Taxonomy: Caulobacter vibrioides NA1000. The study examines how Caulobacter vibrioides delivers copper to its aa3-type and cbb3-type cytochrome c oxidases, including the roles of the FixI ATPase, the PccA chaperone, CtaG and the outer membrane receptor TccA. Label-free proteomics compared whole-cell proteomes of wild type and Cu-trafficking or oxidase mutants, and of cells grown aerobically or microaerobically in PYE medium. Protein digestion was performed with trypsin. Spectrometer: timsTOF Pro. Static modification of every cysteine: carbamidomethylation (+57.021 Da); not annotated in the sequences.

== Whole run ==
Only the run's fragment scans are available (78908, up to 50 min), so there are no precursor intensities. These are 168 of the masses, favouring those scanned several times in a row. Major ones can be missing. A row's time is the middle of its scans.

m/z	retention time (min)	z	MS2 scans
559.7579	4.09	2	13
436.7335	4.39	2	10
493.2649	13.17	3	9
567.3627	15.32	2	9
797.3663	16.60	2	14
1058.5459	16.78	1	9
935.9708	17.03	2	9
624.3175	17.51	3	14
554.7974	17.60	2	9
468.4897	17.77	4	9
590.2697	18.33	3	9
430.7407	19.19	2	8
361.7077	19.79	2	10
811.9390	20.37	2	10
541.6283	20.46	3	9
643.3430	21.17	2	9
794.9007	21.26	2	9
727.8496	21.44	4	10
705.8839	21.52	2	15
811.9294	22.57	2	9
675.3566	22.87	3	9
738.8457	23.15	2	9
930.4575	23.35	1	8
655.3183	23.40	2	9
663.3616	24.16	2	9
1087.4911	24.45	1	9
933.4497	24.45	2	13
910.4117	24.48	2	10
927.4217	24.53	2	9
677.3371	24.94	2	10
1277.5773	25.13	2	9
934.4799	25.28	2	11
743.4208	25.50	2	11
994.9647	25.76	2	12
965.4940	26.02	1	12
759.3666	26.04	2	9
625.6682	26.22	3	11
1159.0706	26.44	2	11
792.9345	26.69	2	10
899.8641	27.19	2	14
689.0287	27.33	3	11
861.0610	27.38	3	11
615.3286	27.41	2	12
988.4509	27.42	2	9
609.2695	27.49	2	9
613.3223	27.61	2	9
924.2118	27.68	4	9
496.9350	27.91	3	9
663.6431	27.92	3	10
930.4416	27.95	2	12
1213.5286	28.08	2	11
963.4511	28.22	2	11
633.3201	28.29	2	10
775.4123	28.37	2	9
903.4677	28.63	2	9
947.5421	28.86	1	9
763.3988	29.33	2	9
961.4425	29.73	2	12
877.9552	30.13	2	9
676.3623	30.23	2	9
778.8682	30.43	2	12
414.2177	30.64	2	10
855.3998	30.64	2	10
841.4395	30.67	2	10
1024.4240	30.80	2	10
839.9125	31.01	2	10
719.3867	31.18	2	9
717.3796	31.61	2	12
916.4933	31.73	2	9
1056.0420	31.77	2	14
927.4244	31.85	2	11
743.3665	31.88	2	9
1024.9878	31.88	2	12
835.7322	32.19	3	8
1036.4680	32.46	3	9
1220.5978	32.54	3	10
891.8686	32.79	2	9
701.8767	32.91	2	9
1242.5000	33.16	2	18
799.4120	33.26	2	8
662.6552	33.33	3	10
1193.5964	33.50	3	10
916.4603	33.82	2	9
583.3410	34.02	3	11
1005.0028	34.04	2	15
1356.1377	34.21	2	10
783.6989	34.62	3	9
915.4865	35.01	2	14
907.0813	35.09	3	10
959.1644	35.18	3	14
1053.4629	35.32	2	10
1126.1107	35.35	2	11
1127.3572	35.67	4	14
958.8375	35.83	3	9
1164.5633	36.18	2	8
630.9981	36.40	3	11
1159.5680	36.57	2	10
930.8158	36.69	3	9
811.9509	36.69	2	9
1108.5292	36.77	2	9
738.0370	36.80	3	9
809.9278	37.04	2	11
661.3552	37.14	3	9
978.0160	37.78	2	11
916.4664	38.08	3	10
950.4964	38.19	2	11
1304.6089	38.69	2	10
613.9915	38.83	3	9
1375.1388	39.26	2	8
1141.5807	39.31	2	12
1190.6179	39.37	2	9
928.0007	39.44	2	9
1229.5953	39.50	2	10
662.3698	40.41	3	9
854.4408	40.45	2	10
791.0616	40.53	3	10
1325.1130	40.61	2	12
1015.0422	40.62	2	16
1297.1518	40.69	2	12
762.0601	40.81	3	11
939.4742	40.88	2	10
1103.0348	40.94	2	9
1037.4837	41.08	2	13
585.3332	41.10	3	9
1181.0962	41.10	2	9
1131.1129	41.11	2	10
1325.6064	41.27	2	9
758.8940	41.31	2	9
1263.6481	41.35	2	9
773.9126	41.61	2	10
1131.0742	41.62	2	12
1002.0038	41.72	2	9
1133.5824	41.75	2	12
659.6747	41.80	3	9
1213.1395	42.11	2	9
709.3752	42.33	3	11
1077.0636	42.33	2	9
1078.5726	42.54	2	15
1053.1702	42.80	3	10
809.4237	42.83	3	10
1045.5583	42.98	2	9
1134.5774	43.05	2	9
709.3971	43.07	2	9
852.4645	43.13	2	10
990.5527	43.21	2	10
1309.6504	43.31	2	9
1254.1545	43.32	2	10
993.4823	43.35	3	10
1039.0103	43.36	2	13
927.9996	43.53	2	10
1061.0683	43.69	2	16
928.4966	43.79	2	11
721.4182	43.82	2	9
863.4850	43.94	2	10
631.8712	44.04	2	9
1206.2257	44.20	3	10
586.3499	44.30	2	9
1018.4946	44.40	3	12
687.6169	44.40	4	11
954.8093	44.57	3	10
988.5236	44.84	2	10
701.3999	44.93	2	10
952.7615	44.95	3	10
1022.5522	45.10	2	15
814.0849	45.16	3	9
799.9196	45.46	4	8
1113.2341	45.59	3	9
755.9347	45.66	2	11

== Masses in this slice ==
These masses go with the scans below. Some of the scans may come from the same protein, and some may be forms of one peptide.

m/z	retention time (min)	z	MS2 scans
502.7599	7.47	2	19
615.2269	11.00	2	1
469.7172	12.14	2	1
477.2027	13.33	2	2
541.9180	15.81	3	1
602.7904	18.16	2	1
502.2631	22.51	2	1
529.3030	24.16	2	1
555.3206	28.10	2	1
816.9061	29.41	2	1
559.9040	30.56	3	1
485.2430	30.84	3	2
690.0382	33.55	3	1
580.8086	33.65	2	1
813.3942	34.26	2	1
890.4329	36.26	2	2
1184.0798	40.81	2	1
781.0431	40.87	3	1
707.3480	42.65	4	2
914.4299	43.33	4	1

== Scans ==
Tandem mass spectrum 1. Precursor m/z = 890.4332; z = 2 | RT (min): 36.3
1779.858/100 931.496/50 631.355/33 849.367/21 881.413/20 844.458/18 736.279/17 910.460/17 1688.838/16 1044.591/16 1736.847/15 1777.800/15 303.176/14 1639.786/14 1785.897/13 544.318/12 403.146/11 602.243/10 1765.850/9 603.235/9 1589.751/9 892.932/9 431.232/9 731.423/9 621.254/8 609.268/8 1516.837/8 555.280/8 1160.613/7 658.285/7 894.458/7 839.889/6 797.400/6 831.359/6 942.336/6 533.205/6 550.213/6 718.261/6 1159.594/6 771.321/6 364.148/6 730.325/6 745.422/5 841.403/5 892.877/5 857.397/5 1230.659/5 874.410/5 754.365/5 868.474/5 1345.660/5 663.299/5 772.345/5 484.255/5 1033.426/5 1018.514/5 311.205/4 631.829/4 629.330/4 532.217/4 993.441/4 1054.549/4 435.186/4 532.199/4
Candidate: ADFTDADLSNVSLQGAR, 0.99
Marked peaks: 303.176 -> y3 | 364.148 -> internal DFT | 403.146 -> internal TDAD | 431.232 -> y4 | 435.186 -> b4 | 532.199 -> b5-H2O | 544.318 -> y5 | 550.213 -> b5 | 603.235 -> b6-H2O | 621.254 -> b6 | 631.355 -> y6 | 718.261 -> b7-H2O | 736.279 -> b7 | 797.400 -> y15++ | 831.359 -> b8-H2O | 844.458 -> y8 | 849.367 -> b8 | 881.413 -> precursor-H2O++ | 931.496 -> y9 | 1033.426 -> b10-NH3 | 1044.591 -> y10 | 1159.594 -> y11 | 1230.659 -> y12 | 1345.660 -> y13 | 1779.858 -> precursor

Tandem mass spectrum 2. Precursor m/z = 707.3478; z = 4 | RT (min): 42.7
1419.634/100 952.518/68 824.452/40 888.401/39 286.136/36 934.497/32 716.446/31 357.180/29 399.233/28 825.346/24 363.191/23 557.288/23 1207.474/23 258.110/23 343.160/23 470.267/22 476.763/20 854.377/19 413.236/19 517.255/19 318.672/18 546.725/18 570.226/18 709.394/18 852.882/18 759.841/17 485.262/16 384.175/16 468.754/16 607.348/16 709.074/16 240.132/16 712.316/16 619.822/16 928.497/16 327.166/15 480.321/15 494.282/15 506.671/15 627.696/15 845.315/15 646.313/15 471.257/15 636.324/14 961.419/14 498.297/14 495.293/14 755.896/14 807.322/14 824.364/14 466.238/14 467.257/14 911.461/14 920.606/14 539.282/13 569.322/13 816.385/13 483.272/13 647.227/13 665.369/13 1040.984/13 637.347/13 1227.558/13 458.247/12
Candidate: ELDKAPLGQVADAVIVDMHCEATSEK, 0.90
Marked peaks: 258.110 -> internal ADA | 318.672 -> b6-H2O++ | 357.180 -> internal VADA | 363.191 -> y3 | 476.763 -> b9++ | 495.293 -> internal PLGQV | 517.255 -> y5-H2O | 539.282 -> b5-H2O | 546.725 -> y9++ | 557.288 -> b5 | 636.324 -> b6-H2O | 646.313 -> y6-H2O | 759.841 -> y13++ | 807.322 -> y7-NH3 | 824.452 -> b8 | 852.882 -> y15++ | 888.401 -> y16++ | 934.497 -> b9-H2O | 952.518 -> b9 | 961.419 -> y8 | 1207.474 -> y10 | 1419.634 -> y12

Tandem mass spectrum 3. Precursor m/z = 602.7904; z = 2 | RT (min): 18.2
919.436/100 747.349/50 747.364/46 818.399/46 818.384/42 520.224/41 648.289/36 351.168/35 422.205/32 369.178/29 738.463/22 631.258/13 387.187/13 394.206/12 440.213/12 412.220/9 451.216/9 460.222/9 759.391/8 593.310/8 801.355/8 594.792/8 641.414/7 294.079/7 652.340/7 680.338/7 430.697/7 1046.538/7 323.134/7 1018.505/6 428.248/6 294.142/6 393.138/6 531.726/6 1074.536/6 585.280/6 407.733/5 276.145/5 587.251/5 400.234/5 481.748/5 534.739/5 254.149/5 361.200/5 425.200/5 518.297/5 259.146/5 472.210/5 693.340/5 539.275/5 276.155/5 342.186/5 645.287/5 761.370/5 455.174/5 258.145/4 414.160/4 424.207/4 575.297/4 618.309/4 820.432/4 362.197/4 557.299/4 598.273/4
Candidate: EGVTAVQDEEK, 0.99
Marked peaks: 258.145 -> a3 | 276.155 -> y2 | 369.178 -> b4-H2O | 387.187 -> b4 | 440.213 -> b5-H2O | 451.216 -> y8-H2O++ | 460.222 -> y8++ | 520.224 -> y4 | 631.258 -> y5-NH3 | 648.289 -> y5 | 747.349 -> y6 | 801.355 -> y7-NH3 | 818.384 -> y7 | 919.436 -> y8 | 1018.505 -> y9

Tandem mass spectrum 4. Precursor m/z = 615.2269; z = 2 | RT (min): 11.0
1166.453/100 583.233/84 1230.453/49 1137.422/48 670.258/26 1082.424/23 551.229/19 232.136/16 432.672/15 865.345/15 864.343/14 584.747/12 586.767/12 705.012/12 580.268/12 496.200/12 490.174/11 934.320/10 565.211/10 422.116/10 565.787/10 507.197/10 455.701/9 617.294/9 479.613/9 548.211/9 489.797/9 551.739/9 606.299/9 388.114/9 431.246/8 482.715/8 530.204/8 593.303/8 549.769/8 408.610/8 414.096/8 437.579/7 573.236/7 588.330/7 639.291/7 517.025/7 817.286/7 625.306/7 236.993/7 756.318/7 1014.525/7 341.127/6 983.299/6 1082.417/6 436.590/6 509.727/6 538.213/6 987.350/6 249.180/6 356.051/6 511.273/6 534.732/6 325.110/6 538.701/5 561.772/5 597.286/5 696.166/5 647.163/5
Candidate: M(ox)AM(ox)GHYCDGR, 0.90
Marked peaks: 432.672 -> y7++ | 490.174 -> y4-NH3 | 496.200 -> b5-CH4SO | 507.197 -> y4 | 670.258 -> y5 | 864.343 -> y7 | 865.345 -> y7 iso1 | 934.320 -> b8-CH4SO | 1082.417 -> y9

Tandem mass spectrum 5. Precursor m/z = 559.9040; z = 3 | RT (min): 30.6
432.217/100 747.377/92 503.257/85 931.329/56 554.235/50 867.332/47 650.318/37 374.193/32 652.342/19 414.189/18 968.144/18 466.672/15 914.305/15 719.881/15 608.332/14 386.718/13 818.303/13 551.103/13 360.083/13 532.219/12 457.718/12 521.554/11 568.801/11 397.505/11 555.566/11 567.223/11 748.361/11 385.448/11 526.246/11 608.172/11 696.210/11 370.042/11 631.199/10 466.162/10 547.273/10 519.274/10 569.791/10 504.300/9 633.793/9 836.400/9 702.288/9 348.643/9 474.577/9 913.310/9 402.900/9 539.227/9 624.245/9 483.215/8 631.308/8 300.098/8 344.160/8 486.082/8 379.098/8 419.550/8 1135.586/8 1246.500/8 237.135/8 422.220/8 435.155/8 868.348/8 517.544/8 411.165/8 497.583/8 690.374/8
Candidate: VHMDAM(ox)DDPFAAADR, 0.80 or VHM(ox)DAMDDPFAAADR, 0.10
Same sequence; the site is what is uncertain.
Marked peaks, assuming the first: 237.135 -> b2 | 344.160 -> y3-NH3 | 374.193 -> y7++ | 432.217 -> y4 | 466.162 -> b8++ | 503.257 -> y5 | 526.246 -> a5 | 554.235 -> b5 | 650.318 -> y6 | 747.377 -> y7 | 867.332 -> b8-CH4SO | 913.310 -> b8-H2O | 931.329 -> b8 | 1246.500 -> b11

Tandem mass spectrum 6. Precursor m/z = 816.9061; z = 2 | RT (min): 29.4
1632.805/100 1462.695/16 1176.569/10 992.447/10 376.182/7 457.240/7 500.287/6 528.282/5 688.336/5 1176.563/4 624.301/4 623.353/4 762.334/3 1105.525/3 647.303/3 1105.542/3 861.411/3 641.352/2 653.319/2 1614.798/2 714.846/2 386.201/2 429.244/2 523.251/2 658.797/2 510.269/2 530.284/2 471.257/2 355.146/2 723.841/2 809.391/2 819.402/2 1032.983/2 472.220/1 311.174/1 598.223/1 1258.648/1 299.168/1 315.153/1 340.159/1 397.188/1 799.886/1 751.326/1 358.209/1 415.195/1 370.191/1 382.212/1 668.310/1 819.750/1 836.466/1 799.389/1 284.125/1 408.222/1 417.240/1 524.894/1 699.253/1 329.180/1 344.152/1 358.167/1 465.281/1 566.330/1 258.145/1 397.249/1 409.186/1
Candidate: GISAGAALMVDRDNDK, 0.99
Marked peaks: 258.145 -> b3 | 311.174 -> b4-H2O | 329.180 -> b4 | 358.167 -> y3-H2O | 358.209 -> a5 | 376.182 -> y3 | 386.201 -> b5 | 429.244 -> a6 | 457.240 -> b6 | 510.269 -> b7-H2O | 528.282 -> b7 | 623.353 -> b8-H2O | 624.301 -> y11++ | 641.352 -> b8 | 647.303 -> y5 | 688.336 -> y13++ | 762.334 -> y6 | 861.411 -> y7 | 992.447 -> y8 | 1105.525 -> y9 | 1176.569 -> y10 | 1462.695 -> y14 | 1632.805 -> precursor

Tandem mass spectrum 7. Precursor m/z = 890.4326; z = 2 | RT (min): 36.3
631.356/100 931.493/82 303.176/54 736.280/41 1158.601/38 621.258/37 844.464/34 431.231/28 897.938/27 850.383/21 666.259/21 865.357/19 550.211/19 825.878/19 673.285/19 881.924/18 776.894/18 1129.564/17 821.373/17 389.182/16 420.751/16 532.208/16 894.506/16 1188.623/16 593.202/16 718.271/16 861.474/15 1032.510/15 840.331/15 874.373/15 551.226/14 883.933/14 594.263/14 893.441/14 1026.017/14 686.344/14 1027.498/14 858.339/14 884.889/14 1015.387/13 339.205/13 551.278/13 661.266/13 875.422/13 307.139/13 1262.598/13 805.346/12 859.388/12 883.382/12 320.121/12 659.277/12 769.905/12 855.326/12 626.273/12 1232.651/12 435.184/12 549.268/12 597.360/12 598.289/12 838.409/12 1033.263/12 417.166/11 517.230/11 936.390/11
Same precursor as scan 1 and at about the same time. Recurring here: scan 1's b5, b6, b7, y3, y4, y6, y8 and y9.
Candidate: ADFTDADLSNVSLQGAR, 0.99
Marked peaks: 303.176 -> y3 | 431.231 -> y4 | 435.184 -> b4 | 532.208 -> b5-H2O | 550.211 -> b5 | 621.258 -> b6 | 631.356 -> y6 | 718.271 -> b7-H2O | 736.280 -> b7 | 844.464 -> y8 | 881.924 -> precursor-NH3++ | 931.493 -> y9 | 936.390 -> b9

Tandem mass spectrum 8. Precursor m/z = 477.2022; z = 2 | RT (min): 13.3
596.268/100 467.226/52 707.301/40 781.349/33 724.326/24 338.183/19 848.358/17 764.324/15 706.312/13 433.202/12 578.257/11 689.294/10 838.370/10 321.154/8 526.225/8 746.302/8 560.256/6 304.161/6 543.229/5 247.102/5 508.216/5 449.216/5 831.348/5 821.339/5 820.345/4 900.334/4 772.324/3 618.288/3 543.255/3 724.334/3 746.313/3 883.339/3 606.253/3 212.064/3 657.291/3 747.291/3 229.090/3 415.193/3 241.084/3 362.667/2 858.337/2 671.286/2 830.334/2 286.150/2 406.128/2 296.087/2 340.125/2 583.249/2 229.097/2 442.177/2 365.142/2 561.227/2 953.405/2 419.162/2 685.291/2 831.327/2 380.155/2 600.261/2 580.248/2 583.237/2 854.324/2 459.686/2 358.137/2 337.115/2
Candidate: DGGQEERY, 0.99
Marked peaks: 212.064 -> b3-H2O | 286.150 -> internal ER | 321.154 -> y2-NH3 | 338.183 -> y2 | 340.125 -> b4-H2O | 358.137 -> b4 | 362.667 -> y5++ | 415.193 -> internal EER | 449.216 -> y3-H2O | 467.226 -> y3 | 543.255 -> internal QEER | 578.257 -> y4-H2O | 596.268 -> y4 | 706.312 -> y5-H2O | 707.301 -> y5-NH3 | 724.326 -> y5 | 764.324 -> y6-NH3 | 772.324 -> b7 | 781.349 -> y6 | 821.339 -> y7-NH3 | 838.370 -> y7

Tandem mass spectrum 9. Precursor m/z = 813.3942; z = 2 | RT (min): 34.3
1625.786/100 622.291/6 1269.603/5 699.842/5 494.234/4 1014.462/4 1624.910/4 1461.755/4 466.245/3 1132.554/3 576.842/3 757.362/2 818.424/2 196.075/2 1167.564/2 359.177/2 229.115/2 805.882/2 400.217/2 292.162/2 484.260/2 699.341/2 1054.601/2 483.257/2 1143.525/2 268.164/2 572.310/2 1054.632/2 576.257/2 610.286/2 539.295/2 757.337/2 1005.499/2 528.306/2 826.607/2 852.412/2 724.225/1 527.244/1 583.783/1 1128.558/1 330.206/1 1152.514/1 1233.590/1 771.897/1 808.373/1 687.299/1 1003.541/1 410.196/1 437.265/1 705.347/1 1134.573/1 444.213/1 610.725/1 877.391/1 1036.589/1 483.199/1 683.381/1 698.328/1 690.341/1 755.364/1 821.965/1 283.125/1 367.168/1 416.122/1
Candidate: VEGAHGAWSWAVEAR, 0.90
Marked peaks: 229.115 -> b2 | 494.234 -> b5 | 622.291 -> b7 | 690.341 -> y13-H2O++ | 699.341 -> y13++ | 808.373 -> b8 | 818.424 -> y7 | 877.391 -> b9-H2O | 1132.554 -> y10 | 1152.514 -> b11 | 1233.590 -> b12-H2O | 1269.603 -> y11

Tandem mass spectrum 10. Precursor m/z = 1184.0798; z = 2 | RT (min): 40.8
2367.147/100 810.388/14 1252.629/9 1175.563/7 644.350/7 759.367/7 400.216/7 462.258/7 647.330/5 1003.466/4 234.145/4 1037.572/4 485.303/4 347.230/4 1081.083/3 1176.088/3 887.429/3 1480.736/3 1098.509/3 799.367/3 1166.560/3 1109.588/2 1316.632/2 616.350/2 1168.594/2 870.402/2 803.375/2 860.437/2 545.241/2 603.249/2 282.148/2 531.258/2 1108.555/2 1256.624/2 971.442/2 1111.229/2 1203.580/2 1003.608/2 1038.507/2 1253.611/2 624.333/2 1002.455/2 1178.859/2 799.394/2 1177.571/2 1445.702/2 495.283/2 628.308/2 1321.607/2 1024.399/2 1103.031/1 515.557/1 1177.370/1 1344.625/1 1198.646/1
Candidate: LTNALMDGADLSGANLYNADLSK, 0.98
Marked peaks: 234.145 -> y2 | 347.230 -> y3 | 400.216 -> b4 | 462.258 -> y4 | 495.283 -> b5-H2O | 616.350 -> a6 | 644.350 -> b6 | 647.330 -> y6 | 759.367 -> b7 | 799.367 -> b8-NH3 | 810.388 -> y7 | 870.402 -> b9-NH3 | 887.429 -> b9 | 1002.455 -> b10 | 1098.509 -> b11-NH3 | 1108.555 -> y10 | 1175.563 -> precursor-NH3++ | 1252.629 -> y12 | 1480.736 -> y14 | 2367.147 -> precursor

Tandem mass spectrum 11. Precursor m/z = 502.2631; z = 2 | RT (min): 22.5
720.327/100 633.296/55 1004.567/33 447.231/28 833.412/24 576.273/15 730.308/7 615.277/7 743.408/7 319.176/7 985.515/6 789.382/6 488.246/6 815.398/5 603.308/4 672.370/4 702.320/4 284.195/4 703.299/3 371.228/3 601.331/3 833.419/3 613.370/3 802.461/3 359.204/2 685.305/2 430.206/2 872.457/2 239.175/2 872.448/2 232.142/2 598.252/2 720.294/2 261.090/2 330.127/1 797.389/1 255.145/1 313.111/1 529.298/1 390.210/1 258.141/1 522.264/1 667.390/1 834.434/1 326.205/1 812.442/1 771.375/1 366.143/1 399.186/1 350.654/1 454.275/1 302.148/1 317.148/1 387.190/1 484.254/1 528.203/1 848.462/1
Candidate: GLLSGEGASGR, 0.99
Marked peaks: 232.142 -> y2 | 284.195 -> b3 | 302.148 -> y3-NH3 | 317.148 -> y7++ | 319.176 -> y3 | 371.228 -> b4 | 387.190 -> internal LSGE | 390.210 -> y4 | 430.206 -> y5-NH3 | 447.231 -> y5 | 576.273 -> y6 | 633.296 -> y7 | 702.320 -> y8-H2O | 703.299 -> y8-NH3 | 720.327 -> y8 | 815.398 -> y9-H2O | 833.412 -> y9

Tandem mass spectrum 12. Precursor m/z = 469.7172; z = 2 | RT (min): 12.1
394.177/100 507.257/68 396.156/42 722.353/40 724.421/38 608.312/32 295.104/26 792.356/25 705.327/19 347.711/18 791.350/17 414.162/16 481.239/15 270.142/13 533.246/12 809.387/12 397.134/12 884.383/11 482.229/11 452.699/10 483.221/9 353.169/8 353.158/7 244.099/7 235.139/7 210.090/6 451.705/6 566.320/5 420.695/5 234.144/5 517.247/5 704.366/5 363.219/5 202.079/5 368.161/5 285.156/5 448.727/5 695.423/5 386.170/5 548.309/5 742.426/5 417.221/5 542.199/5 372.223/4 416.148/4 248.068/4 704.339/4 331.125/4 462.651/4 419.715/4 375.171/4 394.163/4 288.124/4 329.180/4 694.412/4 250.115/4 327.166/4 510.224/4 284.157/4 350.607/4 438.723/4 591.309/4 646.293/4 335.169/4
Candidate: ESNTLCSK, 0.99
Marked peaks: 234.144 -> y2 | 248.068 -> internal CS | 331.125 -> b3 | 353.169 -> y6-NH3++ | 375.171 -> internal TLC | 394.177 -> y3 | 414.162 -> b4-H2O | 507.257 -> y4 | 608.312 -> y5 | 704.339 -> y6-H2O | 705.327 -> y6-NH3 | 722.353 -> y6 | 792.356 -> y7-NH3 | 809.387 -> y7

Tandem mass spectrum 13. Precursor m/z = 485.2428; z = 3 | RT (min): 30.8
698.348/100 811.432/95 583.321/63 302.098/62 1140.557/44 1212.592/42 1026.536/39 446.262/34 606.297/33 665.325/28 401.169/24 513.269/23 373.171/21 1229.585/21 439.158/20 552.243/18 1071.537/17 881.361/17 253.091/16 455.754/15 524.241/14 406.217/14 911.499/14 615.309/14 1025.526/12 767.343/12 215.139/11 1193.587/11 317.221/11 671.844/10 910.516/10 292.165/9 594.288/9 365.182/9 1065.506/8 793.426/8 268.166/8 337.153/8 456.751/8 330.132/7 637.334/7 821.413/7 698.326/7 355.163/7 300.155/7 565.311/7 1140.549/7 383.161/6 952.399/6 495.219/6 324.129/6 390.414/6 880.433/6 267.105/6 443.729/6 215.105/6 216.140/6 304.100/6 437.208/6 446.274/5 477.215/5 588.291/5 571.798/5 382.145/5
Candidate: EIADDVIDHEGLK, 0.99
Marked peaks: 215.105 -> internal DV | 215.139 -> a2 | 292.165 -> y5++ | 300.155 -> internal IAD | 302.098 -> internal ADD | 317.221 -> y3 | 324.129 -> internal HEG | 330.132 -> internal DDV | 401.169 -> internal ADDV | 406.217 -> y7++ | 439.158 -> internal DHEG | 446.262 -> y4 | 455.754 -> y8++ | 495.219 -> internal IDHE | 513.269 -> y9++ | 565.311 -> y5-H2O | 583.321 -> y5 | 606.297 -> y11++ | 698.348 -> y6 | 793.426 -> y7-H2O | 811.432 -> y7 | 1025.526 -> y9 | 1140.557 -> y10 | 1193.587 -> y11-H2O

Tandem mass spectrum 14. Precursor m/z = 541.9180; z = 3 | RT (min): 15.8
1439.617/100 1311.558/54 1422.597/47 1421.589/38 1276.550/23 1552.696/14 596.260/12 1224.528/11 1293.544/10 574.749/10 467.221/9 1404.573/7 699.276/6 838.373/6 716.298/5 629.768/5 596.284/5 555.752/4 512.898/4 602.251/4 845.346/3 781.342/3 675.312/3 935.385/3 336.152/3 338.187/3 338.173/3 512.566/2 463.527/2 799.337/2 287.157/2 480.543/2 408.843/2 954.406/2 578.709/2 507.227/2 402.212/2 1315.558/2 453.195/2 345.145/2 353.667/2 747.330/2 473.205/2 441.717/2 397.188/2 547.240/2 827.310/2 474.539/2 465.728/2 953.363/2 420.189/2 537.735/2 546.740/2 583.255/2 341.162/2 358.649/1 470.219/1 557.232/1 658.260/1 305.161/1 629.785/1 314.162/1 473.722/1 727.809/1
Compared with scan 8, the neutral mass is about 670.34 Da heavier. Shared peaks include scan 8's y2, y3, y4, y6 and y7.
Candidate: ALQSDRDGGQEERY, 0.99
Marked peaks: 338.187 -> y2 | 353.667 -> y5-H2O++ | 467.221 -> y3 | 480.543 -> y12+++ | 546.740 -> y9-NH3++ | 547.240 -> y9-NH3++ iso1 | 596.260 -> y4 | 781.342 -> y6 | 838.373 -> y7 | 935.385 -> y8-H2O | 1224.528 -> y10 | 1293.544 -> y11-H2O | 1311.558 -> y11 | 1421.589 -> y12-H2O | 1422.597 -> y12-NH3 | 1439.617 -> y12 | 1552.696 -> y13

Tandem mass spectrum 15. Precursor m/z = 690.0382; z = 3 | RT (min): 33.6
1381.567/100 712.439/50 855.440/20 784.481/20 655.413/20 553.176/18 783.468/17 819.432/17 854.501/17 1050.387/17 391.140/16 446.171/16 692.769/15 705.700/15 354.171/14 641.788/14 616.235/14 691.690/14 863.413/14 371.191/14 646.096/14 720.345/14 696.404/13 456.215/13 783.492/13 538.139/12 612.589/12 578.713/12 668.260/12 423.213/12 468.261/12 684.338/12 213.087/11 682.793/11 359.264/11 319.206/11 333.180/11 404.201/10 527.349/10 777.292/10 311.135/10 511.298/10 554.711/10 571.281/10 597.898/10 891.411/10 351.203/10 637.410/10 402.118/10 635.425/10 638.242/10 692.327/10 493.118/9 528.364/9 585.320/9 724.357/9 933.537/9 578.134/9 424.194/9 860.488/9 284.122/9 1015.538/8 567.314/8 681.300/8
Candidate: IEQLTAQAETEAAGQPAVIK, 0.90
Marked peaks: 354.171 -> b3-NH3 | 359.264 -> y3 | 371.191 -> b3 | 527.349 -> y5 | 567.314 -> b5-H2O | 585.320 -> b5 | 655.413 -> y6 | 712.439 -> y7 | 783.468 -> y8 | 854.501 -> y9 | 855.440 -> b8

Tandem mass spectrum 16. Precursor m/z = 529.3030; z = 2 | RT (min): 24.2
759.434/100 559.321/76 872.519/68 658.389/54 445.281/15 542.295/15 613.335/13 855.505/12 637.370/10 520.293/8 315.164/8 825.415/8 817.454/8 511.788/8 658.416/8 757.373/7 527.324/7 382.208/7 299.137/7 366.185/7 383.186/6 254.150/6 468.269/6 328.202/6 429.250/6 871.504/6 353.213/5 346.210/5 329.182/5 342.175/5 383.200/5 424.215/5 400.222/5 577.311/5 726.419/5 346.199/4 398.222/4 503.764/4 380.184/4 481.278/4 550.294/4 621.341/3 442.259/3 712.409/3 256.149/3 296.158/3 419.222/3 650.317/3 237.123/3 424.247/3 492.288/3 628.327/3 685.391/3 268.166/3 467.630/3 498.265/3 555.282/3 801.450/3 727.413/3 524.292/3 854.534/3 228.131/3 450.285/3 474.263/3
Candidate: GQLTVNVQAK, 0.99
Marked peaks: 328.202 -> y3-H2O | 329.182 -> y3-NH3 | 346.210 -> y3 | 382.208 -> b4-H2O | 383.186 -> b4-NH3 | 400.222 -> b4 | 445.281 -> y4 | 481.278 -> b5-H2O | 492.288 -> y9-NH3++ | 520.293 -> precursor-H2O++ | 542.295 -> y5-NH3 | 559.321 -> y5 | 613.335 -> b6 | 658.389 -> y6 | 712.409 -> b7 | 759.434 -> y7 | 855.505 -> y8-NH3 | 872.519 -> y8

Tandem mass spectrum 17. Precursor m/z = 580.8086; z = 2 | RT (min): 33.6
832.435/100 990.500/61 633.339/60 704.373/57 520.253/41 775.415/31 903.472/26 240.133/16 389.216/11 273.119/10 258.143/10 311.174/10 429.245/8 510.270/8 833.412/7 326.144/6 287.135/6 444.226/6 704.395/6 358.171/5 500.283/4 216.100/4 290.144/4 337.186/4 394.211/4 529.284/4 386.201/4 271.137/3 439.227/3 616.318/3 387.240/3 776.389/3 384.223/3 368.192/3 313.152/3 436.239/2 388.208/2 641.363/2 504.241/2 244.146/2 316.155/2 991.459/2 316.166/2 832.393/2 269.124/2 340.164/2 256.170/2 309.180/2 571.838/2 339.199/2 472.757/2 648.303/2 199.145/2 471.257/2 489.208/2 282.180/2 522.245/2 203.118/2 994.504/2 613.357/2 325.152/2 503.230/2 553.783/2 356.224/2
Compared with scan 6, the neutral mass is about 472.20 Da lighter. The peaks in common include scan 6's b3, b5 and b8. Moved by the same mass: that scan's y6 to 290.144 (y2 here), y7 to 389.216 (y3 here), y8 to 520.253 (y4 here), y9 to 633.339 (y5 here), y10 to 704.373 (y6 here).
Candidate: GISAGAALMVDR, 0.99
Marked peaks: 240.133 -> b3-H2O | 258.143 -> b3 | 271.137 -> internal AGAA | 273.119 -> y2-NH3 | 287.135 -> internal SAGA | 290.144 -> y2 | 311.174 -> b4-H2O | 316.166 -> internal ALM | 368.192 -> b5-H2O | 386.201 -> b5 | 388.208 -> y7++ | 389.216 -> y3 | 439.227 -> b6-H2O | 503.230 -> y4-NH3 | 510.270 -> b7-H2O | 520.253 -> y4 | 616.318 -> y5-NH3 | 633.339 -> y5 | 641.363 -> b8 | 704.373 -> y6 | 775.415 -> y7 | 832.435 -> y8 | 903.472 -> y9 | 990.500 -> y10

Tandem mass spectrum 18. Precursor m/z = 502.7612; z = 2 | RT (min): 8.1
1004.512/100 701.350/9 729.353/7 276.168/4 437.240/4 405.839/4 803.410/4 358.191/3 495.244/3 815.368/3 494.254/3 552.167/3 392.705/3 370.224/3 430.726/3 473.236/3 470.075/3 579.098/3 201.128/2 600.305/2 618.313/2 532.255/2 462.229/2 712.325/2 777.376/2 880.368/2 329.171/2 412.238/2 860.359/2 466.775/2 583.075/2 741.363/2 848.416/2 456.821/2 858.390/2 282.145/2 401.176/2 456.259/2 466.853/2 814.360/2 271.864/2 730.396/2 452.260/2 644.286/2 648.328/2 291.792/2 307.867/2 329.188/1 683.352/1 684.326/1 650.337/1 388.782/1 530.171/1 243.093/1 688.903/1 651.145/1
Candidate: RAEVSGETR, 0.90
Marked peaks: 276.168 -> y2 | 329.188 -> a3 | 456.259 -> b4 | 462.229 -> y4 | 494.254 -> precursor-NH3++ | 600.305 -> b6 | 648.328 -> y6 | 712.325 -> b7-NH3 | 729.353 -> b7 | 777.376 -> y7 | 848.416 -> y8 | 1004.512 -> precursor

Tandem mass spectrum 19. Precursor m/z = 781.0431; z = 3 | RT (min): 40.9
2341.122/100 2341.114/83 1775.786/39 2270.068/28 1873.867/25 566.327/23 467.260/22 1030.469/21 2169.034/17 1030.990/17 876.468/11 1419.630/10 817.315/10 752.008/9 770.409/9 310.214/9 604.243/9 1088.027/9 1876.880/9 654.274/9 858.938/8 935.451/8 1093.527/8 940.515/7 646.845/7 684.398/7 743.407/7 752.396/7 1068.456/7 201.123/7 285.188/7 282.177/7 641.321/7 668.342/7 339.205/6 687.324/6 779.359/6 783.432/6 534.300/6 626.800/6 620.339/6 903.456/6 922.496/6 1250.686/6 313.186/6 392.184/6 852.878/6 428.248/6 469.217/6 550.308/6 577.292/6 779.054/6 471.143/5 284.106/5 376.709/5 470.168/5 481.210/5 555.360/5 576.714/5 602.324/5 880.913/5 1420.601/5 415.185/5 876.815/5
Compared with scan 2, this peptide measures about 485.25 Da lighter. Recurring here: that scan's y12 and y15++. Shifted by that mass: that scan's b8 to 339.205 (b4 here), b9 to 467.260 (b5 here).
Candidate: APLGQVADAVIVDMHCEATSEK, 0.90
Marked peaks: 282.177 -> b3 | 339.205 -> b4 | 467.260 -> b5 | 481.210 -> y8++ | 566.327 -> b6 | 604.243 -> y10++ | 620.339 -> b7-NH3 | 752.396 -> b8 | 852.878 -> y15++ | 922.496 -> b10 | 1030.469 -> y19++ | 1419.630 -> y12 | 1775.786 -> y16 | 2270.068 -> y21 | 2341.114 -> precursor

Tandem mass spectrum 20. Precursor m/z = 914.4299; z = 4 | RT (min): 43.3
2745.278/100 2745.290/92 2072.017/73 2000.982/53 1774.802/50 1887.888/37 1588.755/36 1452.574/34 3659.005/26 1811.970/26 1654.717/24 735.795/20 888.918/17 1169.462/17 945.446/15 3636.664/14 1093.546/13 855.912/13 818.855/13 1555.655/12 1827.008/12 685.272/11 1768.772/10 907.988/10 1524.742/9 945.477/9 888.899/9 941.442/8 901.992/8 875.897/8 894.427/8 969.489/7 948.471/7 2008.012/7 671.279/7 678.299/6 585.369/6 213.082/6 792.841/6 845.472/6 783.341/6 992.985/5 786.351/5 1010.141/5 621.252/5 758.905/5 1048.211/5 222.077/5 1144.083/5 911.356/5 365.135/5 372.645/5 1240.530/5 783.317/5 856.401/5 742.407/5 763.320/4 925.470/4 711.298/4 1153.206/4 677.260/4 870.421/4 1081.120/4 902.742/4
Candidate: VDEHTEAEEEAETLALLADPSHM(ox)QM(ox)SELELVR, 0.90
Marked peaks: 685.272 -> b12++ | 711.298 -> b6 | 735.795 -> b13++ | 783.341 -> b14-H2O++ | 786.351 -> y13-NH3++ | 818.855 -> b15-H2O++ | 845.472 -> y7 | 1169.462 -> b10 | 1452.574 -> b13-H2O | 1524.742 -> y13-CH4SO | 1588.755 -> y13 | 1654.717 -> b15 | 1774.802 -> y15 | 1887.888 -> y16 | 2000.982 -> y17 | 2008.012 -> y18-CH4SO | 2072.017 -> y18

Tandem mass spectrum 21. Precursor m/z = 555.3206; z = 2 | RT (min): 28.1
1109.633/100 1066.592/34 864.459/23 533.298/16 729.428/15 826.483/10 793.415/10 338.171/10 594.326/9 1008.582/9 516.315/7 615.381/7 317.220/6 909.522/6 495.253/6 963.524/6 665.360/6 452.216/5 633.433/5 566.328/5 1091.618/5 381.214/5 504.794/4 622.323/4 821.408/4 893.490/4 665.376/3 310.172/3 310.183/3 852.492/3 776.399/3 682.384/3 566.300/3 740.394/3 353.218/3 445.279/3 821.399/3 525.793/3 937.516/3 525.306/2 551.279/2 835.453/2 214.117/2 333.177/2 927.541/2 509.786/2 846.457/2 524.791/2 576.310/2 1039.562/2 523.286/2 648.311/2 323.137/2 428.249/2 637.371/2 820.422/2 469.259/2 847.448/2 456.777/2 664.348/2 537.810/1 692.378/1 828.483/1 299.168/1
Candidate: IVQE(-h2o)AAAQAVK, 0.80 or something else, 0.20
Marked peaks: 214.117 -> internal AAA | 317.220 -> y3 | 428.249 -> y4-NH3 | 445.279 -> y4 | 516.315 -> y5 | 523.286 -> b5 | 566.328 -> a6 | 576.310 -> b6-H2O | 594.326 -> b6 | 637.371 -> a7 | 665.360 -> b7 | 776.399 -> b8-NH3 | 793.415 -> b8 | 846.457 -> b9-H2O | 847.448 -> b9-NH3 | 864.459 -> b9 | 963.524 -> b10 | 1109.633 -> precursor

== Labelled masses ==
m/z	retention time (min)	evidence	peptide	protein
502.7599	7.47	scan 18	RAEVSGETR	YicC-family protein (A0A0H3C858)
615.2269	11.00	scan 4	M(ox)AM(ox)GHYCDGR	Metallophosphatase domain protein (A0A0H3CEN8)
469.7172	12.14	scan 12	ESNTLCSK	YicC-family protein (A0A0H3C858)
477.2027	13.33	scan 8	DGGQEERY	rpoZ
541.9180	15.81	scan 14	ALQSDRDGGQEERY	rpoZ
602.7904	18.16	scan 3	EGVTAVQDEEK	Pentapeptide repeat protein (A0A0H3C6L8)
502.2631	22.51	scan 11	GLLSGEGASGR	YicC-family protein (A0A0H3C858)
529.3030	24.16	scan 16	GQLTVNVQAK	YicC-family protein (A0A0H3C858)
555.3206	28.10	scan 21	IVQE(-h2o)AAAQAVK (uncertain)	YicC-family protein (A0A0H3C858), if the peptide is right
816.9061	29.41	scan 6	GISAGAALMVDRDNDK	rpoZ
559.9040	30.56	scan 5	VHMDAM(ox)DDPFAAADR (site uncertain)	Metallophosphatase domain protein (A0A0H3CEN8)
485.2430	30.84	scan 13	EIADDVIDHEGLK	rpoZ
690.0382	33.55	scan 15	IEQLTAQAETEAAGQPAVIK	YicC-family protein (A0A0H3C858)
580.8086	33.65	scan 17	GISAGAALMVDR	rpoZ
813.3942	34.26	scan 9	VEGAHGAWSWAVEAR	YicC-family protein (A0A0H3C858)
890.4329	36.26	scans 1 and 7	ADFTDADLSNVSLQGAR	Pentapeptide repeat protein (A0A0H3C6L8)
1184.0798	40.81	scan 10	LTNALMDGADLSGANLYNADLSK	Pentapeptide repeat protein (A0A0H3C6L8)
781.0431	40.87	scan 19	APLGQVADAVIVDMHCEATSEK	Metallophosphatase domain protein (A0A0H3CEN8)
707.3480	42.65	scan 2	ELDKAPLGQVADAVIVDMHCEATSEK	Metallophosphatase domain protein (A0A0H3CEN8)
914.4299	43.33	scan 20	VDEHTEAEEEAETLALLADPSHM(ox)QM(ox)SELELVR	rpoZ

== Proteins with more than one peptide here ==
- Scans 1, 3, 7 and 10: 3 peptides of Pentapeptide repeat protein (CCNA_00355, A0A0H3C6L8). These scans cover residues 124-134 and 171-210 of its 414 residues.
- Scans 2, 4, 5 and 19: 4 peptides of Metallophosphatase domain protein (CCNA_03353, A0A0H3CEN8). These scans cover residues 126-176 of its 277 residues.
- Scans 6, 8, 13, 14, 17 and 20: 6 peptides of DNA-directed RNA polymerase subunit omega (rpoZ, B8H618). These scans cover residues 29-44, 52-64 and 74-119 of its 119 residues.
- Scans 9, 11, 12, 15, 16 and 18: 6 peptides of YicC-family protein (CCNA_01752, A0A0H3C858). These scans cover residues 12-26, 61-79, 168-187, 236-246 and 258-265 of its 293 residues. Scan 21 may belong here too.